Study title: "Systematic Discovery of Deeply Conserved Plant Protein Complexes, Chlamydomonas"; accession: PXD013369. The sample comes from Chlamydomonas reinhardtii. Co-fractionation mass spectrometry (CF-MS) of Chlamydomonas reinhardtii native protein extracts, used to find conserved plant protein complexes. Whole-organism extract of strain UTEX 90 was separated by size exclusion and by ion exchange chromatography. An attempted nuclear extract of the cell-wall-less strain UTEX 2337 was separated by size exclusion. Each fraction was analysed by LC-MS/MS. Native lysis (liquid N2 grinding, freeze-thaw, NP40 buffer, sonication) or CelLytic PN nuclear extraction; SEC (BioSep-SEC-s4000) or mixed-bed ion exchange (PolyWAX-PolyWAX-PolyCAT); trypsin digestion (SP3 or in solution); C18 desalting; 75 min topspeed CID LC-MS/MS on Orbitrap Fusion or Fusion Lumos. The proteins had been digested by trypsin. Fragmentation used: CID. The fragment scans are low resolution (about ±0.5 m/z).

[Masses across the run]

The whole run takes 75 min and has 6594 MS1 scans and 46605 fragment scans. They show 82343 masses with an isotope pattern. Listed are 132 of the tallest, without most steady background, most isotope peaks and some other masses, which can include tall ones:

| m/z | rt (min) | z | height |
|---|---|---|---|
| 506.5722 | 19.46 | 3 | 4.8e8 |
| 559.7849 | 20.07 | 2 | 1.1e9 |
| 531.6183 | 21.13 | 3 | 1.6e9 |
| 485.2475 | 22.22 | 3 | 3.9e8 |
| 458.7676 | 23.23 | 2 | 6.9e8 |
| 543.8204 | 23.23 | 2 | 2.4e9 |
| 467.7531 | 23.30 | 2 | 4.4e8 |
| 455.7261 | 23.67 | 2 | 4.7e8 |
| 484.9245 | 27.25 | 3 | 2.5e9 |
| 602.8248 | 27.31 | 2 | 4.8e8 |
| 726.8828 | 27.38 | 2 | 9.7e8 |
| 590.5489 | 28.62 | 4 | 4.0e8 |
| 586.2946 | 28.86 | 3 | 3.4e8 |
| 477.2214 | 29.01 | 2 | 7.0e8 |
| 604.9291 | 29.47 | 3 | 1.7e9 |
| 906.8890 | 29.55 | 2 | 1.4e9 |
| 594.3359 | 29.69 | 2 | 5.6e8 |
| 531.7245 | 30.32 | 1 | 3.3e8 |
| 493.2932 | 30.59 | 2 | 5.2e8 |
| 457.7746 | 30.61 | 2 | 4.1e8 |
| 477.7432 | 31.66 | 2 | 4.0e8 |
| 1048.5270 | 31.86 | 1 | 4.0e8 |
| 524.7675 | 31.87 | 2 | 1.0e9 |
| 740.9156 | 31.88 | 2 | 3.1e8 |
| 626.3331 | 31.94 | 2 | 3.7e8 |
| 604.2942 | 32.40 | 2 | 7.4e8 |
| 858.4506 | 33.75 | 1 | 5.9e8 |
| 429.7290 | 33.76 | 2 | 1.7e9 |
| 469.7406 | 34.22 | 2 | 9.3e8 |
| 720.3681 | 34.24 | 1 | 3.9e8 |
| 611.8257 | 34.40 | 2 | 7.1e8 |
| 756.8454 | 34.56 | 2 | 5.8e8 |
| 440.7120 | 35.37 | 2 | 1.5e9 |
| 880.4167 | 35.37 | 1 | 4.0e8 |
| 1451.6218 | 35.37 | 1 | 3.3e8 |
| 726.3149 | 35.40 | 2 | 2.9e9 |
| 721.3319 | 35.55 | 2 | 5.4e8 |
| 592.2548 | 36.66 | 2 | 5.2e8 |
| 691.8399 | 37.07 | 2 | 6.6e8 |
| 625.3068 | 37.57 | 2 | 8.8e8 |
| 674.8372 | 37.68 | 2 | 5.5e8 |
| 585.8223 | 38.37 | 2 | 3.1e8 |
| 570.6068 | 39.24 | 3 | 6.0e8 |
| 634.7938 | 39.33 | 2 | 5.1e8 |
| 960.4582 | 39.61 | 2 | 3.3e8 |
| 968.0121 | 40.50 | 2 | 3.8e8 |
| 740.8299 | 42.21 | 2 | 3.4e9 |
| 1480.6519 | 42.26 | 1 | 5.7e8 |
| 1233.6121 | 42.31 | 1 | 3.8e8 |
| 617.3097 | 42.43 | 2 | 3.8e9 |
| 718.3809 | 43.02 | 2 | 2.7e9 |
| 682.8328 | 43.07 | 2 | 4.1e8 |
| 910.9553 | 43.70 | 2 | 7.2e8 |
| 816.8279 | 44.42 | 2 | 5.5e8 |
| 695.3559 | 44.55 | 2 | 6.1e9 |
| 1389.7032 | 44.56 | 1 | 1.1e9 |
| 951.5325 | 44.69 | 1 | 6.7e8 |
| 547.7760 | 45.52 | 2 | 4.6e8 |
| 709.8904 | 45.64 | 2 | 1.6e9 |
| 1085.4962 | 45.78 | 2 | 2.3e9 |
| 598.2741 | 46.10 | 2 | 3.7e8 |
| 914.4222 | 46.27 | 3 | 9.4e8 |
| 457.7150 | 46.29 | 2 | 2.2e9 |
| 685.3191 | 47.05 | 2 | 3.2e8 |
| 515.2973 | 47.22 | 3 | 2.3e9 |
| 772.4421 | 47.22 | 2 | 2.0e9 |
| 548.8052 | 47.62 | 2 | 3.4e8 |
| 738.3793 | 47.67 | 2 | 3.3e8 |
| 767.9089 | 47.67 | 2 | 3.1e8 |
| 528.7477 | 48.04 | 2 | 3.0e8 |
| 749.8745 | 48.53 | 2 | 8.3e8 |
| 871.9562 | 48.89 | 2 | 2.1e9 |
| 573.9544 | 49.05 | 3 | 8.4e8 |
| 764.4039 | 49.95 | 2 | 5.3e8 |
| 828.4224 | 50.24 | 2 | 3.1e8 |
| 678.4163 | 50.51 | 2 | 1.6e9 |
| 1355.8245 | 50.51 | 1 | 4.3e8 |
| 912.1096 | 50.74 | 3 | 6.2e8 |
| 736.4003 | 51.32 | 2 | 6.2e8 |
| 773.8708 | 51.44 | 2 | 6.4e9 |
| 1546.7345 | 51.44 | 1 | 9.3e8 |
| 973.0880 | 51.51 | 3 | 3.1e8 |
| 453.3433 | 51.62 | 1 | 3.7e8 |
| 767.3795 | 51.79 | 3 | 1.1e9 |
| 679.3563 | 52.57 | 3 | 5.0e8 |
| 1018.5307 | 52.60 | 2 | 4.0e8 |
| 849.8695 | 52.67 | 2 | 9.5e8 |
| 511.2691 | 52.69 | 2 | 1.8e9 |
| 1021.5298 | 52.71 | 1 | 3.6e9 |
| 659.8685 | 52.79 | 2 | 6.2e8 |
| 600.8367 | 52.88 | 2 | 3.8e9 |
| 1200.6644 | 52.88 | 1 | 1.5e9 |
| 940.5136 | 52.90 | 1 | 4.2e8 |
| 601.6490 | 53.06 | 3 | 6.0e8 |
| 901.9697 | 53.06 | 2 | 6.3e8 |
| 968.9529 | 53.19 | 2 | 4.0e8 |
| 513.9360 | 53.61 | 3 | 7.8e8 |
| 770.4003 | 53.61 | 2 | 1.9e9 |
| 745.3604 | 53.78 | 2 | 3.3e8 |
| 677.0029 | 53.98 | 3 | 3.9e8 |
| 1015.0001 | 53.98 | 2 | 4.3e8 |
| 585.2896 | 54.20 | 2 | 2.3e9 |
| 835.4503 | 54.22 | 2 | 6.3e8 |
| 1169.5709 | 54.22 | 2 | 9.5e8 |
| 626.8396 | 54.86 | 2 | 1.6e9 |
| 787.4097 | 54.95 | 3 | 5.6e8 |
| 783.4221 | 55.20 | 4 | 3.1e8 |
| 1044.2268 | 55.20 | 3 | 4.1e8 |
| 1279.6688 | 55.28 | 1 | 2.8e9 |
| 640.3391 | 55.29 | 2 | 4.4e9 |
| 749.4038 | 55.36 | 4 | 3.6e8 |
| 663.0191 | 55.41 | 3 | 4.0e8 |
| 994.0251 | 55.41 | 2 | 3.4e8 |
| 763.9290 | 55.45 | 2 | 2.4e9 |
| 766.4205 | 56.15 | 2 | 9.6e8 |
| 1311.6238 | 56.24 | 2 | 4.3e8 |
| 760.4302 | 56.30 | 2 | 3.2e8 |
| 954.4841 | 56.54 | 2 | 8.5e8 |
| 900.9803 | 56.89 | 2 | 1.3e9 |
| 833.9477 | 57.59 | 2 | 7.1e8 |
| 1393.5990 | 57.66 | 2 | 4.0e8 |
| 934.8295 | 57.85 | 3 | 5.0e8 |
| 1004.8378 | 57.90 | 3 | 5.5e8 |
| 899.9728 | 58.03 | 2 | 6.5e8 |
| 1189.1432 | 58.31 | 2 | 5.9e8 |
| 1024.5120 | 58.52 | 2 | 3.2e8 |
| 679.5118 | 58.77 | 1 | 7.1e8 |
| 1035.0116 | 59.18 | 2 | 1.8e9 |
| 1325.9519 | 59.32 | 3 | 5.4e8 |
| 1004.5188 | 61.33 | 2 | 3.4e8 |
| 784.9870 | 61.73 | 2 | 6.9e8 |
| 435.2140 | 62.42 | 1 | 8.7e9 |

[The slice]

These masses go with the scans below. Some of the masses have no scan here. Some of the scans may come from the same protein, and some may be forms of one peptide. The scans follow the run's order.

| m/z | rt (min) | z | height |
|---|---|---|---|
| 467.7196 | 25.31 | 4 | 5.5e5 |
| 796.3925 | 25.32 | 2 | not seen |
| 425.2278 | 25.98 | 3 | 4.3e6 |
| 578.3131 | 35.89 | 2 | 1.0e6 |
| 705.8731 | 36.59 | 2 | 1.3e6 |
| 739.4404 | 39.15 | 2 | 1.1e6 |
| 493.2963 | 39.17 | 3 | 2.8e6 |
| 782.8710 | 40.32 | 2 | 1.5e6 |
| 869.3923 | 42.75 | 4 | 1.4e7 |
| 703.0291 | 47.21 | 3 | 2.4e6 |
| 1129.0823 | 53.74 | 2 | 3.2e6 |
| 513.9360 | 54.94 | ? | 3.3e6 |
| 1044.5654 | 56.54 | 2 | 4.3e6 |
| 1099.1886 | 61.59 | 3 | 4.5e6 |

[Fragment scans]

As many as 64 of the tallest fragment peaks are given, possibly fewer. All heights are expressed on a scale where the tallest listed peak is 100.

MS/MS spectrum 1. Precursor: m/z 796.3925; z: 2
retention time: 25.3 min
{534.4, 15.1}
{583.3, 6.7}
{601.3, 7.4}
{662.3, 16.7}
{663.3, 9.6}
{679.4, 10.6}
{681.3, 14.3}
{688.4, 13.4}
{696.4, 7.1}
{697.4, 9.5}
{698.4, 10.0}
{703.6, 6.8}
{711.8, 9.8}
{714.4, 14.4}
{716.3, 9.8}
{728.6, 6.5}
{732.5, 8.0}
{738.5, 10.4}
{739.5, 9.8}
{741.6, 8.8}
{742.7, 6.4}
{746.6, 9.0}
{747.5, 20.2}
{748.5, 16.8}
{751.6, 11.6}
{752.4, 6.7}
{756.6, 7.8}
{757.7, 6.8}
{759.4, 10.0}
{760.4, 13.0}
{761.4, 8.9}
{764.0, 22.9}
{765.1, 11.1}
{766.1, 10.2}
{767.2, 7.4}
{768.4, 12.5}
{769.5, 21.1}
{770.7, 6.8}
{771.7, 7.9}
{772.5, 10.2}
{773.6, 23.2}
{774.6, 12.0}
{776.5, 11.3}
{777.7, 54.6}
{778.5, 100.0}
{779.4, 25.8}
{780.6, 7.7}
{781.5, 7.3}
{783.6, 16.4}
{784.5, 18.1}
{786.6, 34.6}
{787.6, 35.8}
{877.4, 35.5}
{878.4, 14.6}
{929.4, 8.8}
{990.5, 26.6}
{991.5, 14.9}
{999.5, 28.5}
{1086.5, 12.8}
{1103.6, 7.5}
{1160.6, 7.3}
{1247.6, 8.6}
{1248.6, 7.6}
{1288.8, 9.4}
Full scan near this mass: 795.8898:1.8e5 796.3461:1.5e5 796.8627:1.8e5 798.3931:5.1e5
Suggested sequence: SQQSGILSQGATEER via the M+1 peak
Chance of being right: 0.99
Next best: none
Protein: CCT-beta (CHLRE_09g416750v5, A0A2K3DG23)
Marked peaks: y4 534.4; b6-H2O 583.3; b6 601.3; y6 662.3; y6 13C 663.3; y13^2 688.4; b7-H2O 696.4; b7-NH3 697.4; b7 714.4; precursor-H2O^2 786.6; y8 877.4; y8 13C 878.4; b9 929.4; y9 990.5; y9 13C 991.5; y10-NH3 1086.5; y10 1103.6; y11 1160.6; y12 1247.6; y12 13C 1248.6

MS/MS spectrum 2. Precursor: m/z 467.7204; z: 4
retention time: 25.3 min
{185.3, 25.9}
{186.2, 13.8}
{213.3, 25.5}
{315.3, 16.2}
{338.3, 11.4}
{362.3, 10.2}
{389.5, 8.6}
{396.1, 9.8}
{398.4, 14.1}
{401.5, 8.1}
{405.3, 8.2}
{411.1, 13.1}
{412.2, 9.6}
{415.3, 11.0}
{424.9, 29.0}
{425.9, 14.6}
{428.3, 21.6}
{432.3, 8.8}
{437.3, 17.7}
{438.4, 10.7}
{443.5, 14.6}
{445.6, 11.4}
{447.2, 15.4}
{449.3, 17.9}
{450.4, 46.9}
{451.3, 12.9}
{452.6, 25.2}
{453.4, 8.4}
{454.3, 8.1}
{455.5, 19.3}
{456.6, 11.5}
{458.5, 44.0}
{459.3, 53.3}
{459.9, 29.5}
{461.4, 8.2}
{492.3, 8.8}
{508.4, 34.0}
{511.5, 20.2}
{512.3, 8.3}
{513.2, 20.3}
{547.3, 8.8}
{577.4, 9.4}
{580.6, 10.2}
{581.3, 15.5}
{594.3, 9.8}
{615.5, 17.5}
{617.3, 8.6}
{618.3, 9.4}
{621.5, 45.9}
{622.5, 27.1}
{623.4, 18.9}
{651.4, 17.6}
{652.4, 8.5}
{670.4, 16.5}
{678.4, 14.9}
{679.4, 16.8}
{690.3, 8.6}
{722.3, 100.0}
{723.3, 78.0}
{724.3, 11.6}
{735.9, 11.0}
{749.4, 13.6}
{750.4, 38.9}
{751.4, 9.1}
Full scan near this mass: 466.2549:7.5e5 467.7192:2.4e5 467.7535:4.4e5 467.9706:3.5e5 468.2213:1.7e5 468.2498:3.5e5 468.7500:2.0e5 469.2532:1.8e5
Suggested sequence: HMDELGYHC[+57.0215]TILHGGK
Chance of being right: 0.45
Next best: none
Protein: DEAD-box ATP-dependent RNA helicase 21 (CHLRE_13g592150v5, A0A2K3D159), if the peptide is right
Marked peaks: y4 398.4; y8^2 443.5; b8^2 492.3; b4 513.2; y12^2 678.4; b11^2 679.4; b12^2 735.9

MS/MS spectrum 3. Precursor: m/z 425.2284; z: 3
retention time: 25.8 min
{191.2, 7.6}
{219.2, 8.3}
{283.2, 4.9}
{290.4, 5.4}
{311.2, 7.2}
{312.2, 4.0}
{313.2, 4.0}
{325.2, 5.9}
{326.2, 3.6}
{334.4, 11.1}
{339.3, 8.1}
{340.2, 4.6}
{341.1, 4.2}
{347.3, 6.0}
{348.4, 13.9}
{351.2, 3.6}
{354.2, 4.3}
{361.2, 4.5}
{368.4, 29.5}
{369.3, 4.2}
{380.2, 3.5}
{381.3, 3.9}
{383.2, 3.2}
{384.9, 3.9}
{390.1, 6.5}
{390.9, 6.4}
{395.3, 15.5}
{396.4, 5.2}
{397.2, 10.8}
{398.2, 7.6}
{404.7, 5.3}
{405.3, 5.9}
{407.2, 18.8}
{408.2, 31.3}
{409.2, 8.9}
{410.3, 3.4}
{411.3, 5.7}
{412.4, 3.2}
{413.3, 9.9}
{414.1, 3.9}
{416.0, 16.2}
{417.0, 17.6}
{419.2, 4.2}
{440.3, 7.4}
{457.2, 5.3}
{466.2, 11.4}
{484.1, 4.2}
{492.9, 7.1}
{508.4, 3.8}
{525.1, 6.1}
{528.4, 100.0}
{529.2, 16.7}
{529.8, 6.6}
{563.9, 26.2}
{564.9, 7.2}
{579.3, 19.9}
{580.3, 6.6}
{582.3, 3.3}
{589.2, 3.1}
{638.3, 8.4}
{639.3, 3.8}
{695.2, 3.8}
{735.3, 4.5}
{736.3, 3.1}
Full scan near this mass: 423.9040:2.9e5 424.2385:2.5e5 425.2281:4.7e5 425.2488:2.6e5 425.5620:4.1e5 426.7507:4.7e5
Suggested sequence: VHPM[+15.9949]TIIAGYR
Chance of being right: 0.95
Next best: none
Protein: CCT-beta (CHLRE_09g416750v5, A0A2K3DG23)
Marked peaks: b2-H2O 219.2; b3 334.4; b6-H2O^2 339.3; b6^2 348.4; y3 395.3; y3 13C 396.4; y7^2 397.2; y4 466.2; y5 579.3; y5 13C 580.3; b5 582.3

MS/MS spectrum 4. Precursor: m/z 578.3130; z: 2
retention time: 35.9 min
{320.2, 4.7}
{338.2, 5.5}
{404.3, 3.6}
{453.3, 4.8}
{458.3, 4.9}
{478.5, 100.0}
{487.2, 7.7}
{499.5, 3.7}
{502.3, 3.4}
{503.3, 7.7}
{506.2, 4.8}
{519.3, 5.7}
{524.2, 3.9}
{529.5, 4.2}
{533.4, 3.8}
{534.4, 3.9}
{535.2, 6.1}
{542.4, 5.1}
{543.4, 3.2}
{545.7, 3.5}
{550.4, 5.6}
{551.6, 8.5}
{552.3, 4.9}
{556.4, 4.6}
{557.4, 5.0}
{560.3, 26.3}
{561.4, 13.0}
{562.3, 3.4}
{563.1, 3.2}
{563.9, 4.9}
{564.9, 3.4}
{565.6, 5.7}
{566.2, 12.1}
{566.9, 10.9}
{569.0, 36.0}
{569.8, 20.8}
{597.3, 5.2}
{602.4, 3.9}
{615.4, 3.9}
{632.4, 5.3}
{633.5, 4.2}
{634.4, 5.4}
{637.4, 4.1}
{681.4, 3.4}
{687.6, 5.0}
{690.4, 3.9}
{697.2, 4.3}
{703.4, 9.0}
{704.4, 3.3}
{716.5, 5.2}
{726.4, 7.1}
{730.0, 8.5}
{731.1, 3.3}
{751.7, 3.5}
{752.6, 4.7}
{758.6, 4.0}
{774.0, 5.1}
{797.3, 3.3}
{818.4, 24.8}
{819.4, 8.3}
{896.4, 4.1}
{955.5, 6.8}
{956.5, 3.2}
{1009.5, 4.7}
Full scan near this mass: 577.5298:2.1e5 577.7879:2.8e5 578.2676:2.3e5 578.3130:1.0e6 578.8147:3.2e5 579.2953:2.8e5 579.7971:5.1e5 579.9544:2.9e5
Suggested sequence: SLHDALC[+57.0215]VLK
Chance of being right: 0.99
Next best: none
Protein: CCT-beta (CHLRE_09g416750v5, A0A2K3DG23)
Marked peaks: b3-H2O 320.2; b3 338.2; b4 453.3; y8^2 478.5; y4-NH3 502.3; b5-H2O 506.2; y4 519.3; b5 524.2; precursor-H2O^2 569.0; y5 632.4; b6 637.4; y6 703.4; y6 13C 704.4; b7 797.3; y7 818.4; y7 13C 819.4; b8 896.4; y8 955.5; y8 13C 956.5; b9 1009.5

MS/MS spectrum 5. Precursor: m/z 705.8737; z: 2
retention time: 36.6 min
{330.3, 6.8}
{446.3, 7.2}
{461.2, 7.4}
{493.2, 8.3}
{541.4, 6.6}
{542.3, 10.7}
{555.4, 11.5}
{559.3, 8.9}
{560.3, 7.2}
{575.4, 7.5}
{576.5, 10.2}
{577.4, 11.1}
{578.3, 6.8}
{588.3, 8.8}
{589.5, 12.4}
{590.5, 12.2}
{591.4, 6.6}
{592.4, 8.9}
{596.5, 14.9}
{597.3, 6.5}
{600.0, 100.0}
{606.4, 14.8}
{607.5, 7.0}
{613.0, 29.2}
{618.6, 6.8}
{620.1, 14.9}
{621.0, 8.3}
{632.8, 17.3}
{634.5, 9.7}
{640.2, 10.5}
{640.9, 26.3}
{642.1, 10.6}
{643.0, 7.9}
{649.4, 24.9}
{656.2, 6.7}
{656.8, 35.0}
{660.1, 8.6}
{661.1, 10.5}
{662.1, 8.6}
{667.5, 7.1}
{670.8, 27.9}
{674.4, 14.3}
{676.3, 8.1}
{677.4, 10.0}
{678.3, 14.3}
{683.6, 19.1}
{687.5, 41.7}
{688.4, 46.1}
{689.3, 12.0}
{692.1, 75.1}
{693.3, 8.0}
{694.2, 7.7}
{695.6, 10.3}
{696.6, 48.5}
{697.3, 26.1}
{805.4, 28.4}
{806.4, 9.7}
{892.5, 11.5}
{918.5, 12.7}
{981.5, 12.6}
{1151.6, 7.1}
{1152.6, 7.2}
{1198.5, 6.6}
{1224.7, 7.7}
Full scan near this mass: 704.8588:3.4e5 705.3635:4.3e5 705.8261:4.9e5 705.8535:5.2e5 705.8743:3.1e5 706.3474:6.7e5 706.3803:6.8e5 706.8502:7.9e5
Suggested sequence: QMQPPRPRTGSR
Chance of being right: 0.60
Next best: none
Protein: Uncharacterized protein (CHLRE_20g751447v5, A0A2K3CND1), if the peptide is right
Marked peaks: y5-NH3 559.3; b10^2 575.4; y5 or y10^2 576.5; y6-NH3 656.2; precursor-H2O^2 696.6; y10 1151.6

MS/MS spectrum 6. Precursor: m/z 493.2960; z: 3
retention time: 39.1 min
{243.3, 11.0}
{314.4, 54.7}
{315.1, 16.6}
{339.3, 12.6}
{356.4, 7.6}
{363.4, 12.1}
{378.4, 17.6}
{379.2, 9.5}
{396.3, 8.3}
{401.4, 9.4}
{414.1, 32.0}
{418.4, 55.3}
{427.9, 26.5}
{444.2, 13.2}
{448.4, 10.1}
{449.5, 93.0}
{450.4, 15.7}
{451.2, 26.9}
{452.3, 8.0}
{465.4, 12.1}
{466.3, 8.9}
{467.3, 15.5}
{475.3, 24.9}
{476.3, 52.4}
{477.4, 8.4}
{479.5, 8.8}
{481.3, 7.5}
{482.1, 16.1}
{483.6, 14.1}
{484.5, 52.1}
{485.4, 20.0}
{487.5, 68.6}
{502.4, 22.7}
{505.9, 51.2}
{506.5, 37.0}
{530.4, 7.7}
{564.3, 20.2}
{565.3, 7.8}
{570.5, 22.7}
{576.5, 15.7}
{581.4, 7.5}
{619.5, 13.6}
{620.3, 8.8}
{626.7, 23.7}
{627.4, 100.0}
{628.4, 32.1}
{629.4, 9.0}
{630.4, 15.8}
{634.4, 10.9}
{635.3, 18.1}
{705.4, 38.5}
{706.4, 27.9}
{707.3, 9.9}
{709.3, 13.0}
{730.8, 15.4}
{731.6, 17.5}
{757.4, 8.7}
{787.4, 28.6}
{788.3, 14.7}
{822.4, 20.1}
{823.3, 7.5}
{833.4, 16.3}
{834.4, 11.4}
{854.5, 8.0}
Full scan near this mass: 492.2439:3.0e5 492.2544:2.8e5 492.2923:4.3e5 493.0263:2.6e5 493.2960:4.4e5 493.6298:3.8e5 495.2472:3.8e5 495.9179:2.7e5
Suggested sequence: QPLELAAKPELIR
Chance of being right: 0.99
Next best: none
Protein: Protein LHCP TRANSLOCATION DEFECT (CHLRE_12g551950v5, A8IYJ6)
Marked peaks: y5^2 314.4; b3 339.3; y6^2 378.4; y3 401.4; y7^2 414.1; y11^3 418.4; y8^2 449.5; precursor-H2O^3 487.5; y9^2 505.9; y4 530.4; b5-NH3 564.3; b5-NH3 13C 565.3; y10^2 570.5; b5 581.4; y5 627.4; y5 13C 628.4

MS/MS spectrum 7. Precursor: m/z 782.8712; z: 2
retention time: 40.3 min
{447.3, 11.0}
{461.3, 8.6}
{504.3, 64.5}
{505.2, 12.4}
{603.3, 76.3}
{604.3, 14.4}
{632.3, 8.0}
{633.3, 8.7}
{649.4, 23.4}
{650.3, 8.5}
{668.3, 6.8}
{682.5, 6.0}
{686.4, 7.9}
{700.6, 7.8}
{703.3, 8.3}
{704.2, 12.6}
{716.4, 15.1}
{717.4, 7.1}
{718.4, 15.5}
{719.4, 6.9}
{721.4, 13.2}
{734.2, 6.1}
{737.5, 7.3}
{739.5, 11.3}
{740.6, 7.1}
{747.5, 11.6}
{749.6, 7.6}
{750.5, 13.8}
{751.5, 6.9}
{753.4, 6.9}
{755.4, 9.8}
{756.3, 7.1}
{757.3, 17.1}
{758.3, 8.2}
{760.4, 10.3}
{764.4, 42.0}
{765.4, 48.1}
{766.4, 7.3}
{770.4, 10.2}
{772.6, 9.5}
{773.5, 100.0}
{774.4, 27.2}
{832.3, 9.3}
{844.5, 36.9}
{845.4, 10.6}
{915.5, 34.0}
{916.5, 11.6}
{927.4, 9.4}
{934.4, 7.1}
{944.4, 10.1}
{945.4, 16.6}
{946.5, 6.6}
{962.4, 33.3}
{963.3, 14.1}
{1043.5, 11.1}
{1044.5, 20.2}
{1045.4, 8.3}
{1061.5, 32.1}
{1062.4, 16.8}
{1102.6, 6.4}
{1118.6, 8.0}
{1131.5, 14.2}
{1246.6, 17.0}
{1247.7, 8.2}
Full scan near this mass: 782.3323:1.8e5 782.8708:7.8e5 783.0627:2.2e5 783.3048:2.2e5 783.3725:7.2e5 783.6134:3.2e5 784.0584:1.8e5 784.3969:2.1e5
Suggested sequence: NGFDSEAAGIVGSQGR
Chance of being right: 0.99
Next best: none
Protein: Protein LHCP TRANSLOCATION DEFECT (CHLRE_12g551950v5, A8IYJ6)
Marked peaks: y4 447.3; y5 504.3; y5 13C 505.2; y6 603.3; y6 13C 604.3; b6-H2O 632.3; b6-NH3 633.3; b6 650.3; b7-H2O 703.3; b7-NH3 704.2; y7 716.4; y7 13C 717.4; b7 721.4; y8 773.5; y8 13C 774.4; b9-NH3 832.3; y9 844.5; y9 13C 845.4; y10 915.5; y10 13C 916.5; a10 934.4; b10-H2O 944.4; b10-NH3 945.4; b10-NH3 13C 946.5; b10 962.4; b10 13C 963.3; b11-H2O 1043.5; y11 or b11-NH3 1044.5; b11 1061.5; b11 13C 1062.4; b12 1118.6; y12 1131.5; y13 1246.6; y13 13C 1247.7

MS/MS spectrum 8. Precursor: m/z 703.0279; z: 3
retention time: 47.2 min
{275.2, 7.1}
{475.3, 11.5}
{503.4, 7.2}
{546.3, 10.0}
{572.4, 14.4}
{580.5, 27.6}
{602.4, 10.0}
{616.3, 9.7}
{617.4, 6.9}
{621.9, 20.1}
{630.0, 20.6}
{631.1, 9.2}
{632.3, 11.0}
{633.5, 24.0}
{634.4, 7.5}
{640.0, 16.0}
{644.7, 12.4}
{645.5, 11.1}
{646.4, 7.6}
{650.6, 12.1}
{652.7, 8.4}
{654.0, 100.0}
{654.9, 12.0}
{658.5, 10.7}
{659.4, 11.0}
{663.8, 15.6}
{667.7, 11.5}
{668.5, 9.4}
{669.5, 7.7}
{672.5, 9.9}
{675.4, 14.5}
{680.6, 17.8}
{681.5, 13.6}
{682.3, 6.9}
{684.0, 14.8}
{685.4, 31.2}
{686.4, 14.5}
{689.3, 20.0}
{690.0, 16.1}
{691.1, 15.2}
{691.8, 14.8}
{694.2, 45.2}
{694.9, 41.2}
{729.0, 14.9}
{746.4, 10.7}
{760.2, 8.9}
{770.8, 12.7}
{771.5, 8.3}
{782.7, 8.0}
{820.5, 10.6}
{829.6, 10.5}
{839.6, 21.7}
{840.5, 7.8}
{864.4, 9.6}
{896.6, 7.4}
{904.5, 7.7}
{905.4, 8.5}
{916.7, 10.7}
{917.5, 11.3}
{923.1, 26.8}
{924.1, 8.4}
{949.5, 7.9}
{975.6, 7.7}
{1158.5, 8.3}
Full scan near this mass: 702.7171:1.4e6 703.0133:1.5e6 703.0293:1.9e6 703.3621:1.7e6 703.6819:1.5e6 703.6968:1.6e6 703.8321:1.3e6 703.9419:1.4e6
Suggested sequence: TGGTLHESFLDEGFILDKK
Chance of being right: 0.90
Next best: none
Protein: CCT-beta (CHLRE_09g416750v5, A0A2K3DG23)
Marked peaks: y2 275.2; y8^2 475.3; y4 503.4; y5 616.3; y17^3 650.6; y11-H2O^2 654.0; b14^2 or y6-NH3 746.4; y13^2 770.8; y7 820.5; y14^2 839.6; y8 949.5; b11 1158.5

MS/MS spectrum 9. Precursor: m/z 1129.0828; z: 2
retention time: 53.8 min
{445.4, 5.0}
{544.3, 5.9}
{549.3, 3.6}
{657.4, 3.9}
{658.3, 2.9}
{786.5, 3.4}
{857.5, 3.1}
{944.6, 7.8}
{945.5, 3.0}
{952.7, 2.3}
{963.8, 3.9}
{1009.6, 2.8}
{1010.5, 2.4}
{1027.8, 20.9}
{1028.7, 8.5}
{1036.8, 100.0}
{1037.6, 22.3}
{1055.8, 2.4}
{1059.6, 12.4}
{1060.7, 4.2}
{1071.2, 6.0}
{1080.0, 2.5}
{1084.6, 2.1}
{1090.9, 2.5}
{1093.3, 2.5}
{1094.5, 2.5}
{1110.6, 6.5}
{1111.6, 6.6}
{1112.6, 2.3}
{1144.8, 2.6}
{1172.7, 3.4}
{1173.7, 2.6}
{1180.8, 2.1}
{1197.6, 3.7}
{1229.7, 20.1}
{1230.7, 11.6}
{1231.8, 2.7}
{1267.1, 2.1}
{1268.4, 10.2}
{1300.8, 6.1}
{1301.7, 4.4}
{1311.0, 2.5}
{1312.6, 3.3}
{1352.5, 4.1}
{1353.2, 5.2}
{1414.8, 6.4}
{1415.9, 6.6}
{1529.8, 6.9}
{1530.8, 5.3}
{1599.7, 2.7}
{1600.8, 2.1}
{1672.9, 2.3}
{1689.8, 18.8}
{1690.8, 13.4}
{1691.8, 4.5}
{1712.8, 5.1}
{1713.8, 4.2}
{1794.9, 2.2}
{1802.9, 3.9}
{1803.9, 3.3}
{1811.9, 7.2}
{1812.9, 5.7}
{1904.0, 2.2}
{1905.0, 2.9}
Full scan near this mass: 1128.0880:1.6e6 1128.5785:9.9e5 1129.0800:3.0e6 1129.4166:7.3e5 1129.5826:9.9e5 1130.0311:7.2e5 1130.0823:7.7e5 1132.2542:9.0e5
Suggested sequence: ALPATIC[+57.0215]DNAGLDSAEIVANLK via the M+1 peak
Chance of being right: 0.99
Next best: none
Protein: CCT-beta (CHLRE_09g416750v5, A0A2K3DG23)
Marked peaks: y4 445.4; y5 544.3; b6-H2O 549.3; y6 657.4; y7 786.5; y8 857.5; y9 944.6; y9 13C 945.5; y18^2 952.7; b10-H2O 1009.6; y20-H2O^2 1027.8; y20^2 1036.8; y10 1059.6; y10 13C 1060.7; b11 1084.6; y21^2 1093.3; y11 1172.7; y11 13C 1173.7; b12 1197.6; y12 1229.7; y12 13C 1230.7; y13 1300.8; y13 13C 1301.7; b13 1312.6; y14 1414.8; y14 13C 1415.9; y15 1529.8; y15 13C 1530.8; b16 1599.7; b16 13C 1600.8; y16-NH3 1672.9; y16 1689.8; y16 13C 1690.8; b17 1712.8; b17 13C 1713.8; b18-NH3 1794.9; y17 1802.9; y17 13C 1803.9; b18 1811.9; b18 13C 1812.9; y18 1904.0; y18 13C 1905.0

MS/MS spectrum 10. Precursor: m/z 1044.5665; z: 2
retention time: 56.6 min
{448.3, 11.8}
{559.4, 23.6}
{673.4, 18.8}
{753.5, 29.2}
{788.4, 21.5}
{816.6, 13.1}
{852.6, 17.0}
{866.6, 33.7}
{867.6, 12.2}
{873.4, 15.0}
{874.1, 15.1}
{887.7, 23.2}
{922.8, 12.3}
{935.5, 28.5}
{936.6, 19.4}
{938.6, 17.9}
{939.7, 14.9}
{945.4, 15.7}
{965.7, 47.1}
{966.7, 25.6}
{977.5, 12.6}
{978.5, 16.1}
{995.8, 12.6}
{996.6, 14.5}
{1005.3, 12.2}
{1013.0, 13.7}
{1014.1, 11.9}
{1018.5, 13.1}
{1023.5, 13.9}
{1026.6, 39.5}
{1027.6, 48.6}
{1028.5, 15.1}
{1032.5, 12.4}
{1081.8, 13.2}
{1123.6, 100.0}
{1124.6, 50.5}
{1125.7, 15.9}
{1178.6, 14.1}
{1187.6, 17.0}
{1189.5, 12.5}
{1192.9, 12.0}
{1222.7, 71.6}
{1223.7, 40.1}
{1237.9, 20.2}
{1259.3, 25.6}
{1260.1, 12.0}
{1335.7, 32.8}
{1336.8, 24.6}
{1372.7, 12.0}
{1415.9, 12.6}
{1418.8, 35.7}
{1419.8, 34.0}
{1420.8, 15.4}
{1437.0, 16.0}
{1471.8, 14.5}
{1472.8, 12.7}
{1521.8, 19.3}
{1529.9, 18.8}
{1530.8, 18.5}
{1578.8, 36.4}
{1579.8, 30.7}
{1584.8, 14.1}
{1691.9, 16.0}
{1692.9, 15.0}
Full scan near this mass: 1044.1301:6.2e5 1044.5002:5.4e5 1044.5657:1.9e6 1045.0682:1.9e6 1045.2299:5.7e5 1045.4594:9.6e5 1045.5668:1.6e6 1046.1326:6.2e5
Suggested sequence: LALVLGGEIVSTFDNPSEVK
Chance of being right: 0.99
Next best: none
Protein: CCT-beta (CHLRE_09g416750v5, A0A2K3DG23)
Marked peaks: y5 559.4; y6 673.4; b8 753.5; y7 788.4; b9 866.6; b9 13C 867.6; y8 935.5; y8 13C 936.6; b10 965.7; b10 13C 966.7; y10 1123.6; y10 13C 1124.6; y11 1222.7; y11 13C 1223.7; y12 1335.7; y12 13C 1336.8; b14 1415.9; y14 1521.8; b15 1529.9; b15 13C 1530.8; y15 1578.8; y15 13C 1579.8; y16 1691.9; y16 13C 1692.9

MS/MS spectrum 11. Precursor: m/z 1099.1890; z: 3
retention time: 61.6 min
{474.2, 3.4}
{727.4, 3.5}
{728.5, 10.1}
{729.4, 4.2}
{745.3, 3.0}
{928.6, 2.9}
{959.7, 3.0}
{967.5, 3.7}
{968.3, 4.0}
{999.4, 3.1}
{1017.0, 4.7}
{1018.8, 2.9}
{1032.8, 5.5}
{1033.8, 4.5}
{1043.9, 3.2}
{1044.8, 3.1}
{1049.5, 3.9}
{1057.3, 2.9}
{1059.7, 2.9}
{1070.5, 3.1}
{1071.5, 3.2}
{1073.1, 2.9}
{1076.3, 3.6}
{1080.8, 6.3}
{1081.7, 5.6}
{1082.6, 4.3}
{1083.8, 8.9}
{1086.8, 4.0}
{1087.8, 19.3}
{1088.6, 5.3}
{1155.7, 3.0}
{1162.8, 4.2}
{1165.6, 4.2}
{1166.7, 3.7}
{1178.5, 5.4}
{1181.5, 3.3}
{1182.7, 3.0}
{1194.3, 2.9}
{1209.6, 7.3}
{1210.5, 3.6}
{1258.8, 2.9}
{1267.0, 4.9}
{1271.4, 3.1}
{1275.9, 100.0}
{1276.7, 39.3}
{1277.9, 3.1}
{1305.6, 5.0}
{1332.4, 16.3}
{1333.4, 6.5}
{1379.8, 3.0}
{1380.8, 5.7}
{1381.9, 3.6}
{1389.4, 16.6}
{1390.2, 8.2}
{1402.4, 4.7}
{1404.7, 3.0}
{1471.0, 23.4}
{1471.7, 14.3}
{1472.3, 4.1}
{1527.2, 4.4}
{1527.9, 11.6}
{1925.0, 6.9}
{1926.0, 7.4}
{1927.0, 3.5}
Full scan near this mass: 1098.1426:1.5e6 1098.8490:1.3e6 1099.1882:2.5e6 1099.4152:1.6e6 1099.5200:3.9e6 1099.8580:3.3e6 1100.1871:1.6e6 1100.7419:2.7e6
Suggested sequence: QLIYNLPEEMFADAGVMAIEHADFDGIER via the M+1 peak
Chance of being right: 0.90
Next best: none
Protein: CCT-beta (CHLRE_09g416750v5, A0A2K3DG23)
Marked peaks: y4 474.2; b6-H2O 727.4; b6-NH3 728.5; b6-NH3 13C 729.4; b6 745.3; y19^2 1032.8; b9-NH3 1083.8; y21^2 1162.8; y23^2 1275.9; y24^2 1332.4; y25^2 1389.4; y26^2 1471.0; y27^2 1527.2

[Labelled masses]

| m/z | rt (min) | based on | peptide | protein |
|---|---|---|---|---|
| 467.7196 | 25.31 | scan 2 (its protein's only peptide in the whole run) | HMDELGYHC[+57.0215]TILHGGK (only a guess) | DEAD-box ATP-dependent RNA helicase 21 (A0A2K3D159), if the peptide is right (rests on one peptide) |
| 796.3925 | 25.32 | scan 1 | SQQSGILSQGATEER via the M+1 peak | CCT-beta (A0A2K3DG23) |
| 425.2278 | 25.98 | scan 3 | VHPM[+15.9949]TIIAGYR | CCT-beta (A0A2K3DG23) |
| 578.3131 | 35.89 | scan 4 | SLHDALC[+57.0215]VLK | CCT-beta (A0A2K3DG23) |
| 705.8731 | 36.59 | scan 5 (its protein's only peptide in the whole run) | QMQPPRPRTGSR (uncertain) | Uncharacterized protein (A0A2K3CND1), if the peptide is right (rests on one peptide) |
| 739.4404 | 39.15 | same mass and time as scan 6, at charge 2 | QPLELAAKPELIR | Protein LHCP TRANSLOCATION DEFECT (A8IYJ6) |
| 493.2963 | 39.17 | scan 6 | QPLELAAKPELIR | Protein LHCP TRANSLOCATION DEFECT (A8IYJ6) |
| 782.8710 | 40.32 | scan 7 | NGFDSEAAGIVGSQGR | Protein LHCP TRANSLOCATION DEFECT (A8IYJ6) |
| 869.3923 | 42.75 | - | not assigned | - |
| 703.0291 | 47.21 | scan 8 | TGGTLHESFLDEGFILDKK | CCT-beta (A0A2K3DG23) |
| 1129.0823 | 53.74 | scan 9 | ALPATIC[+57.0215]DNAGLDSAEIVANLK via the M+1 peak | CCT-beta (A0A2K3DG23) |
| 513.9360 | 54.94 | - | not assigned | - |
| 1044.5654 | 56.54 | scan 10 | LALVLGGEIVSTFDNPSEVK | CCT-beta (A0A2K3DG23) |
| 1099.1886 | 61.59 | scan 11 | QLIYNLPEEMFADAGVMAIEHADFDGIER via the M+1 peak | CCT-beta (A0A2K3DG23) |

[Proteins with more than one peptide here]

- Scans 1, 3, 4, 8, 9, 10 and 11: 7 peptides of CCT-beta (CHLRE_09g416750v5, A0A2K3DG23). These scans cover residues 2-16, 117-127, 201-219, 290-338, 385-394 and 441-462 of its 526 residues.
- Scans 6 and 7: 2 peptides of Protein LHCP TRANSLOCATION DEFECT (CHLRE_12g551950v5, A8IYJ6). These scans cover residues 53-68 and 141-153 of its 167 residues.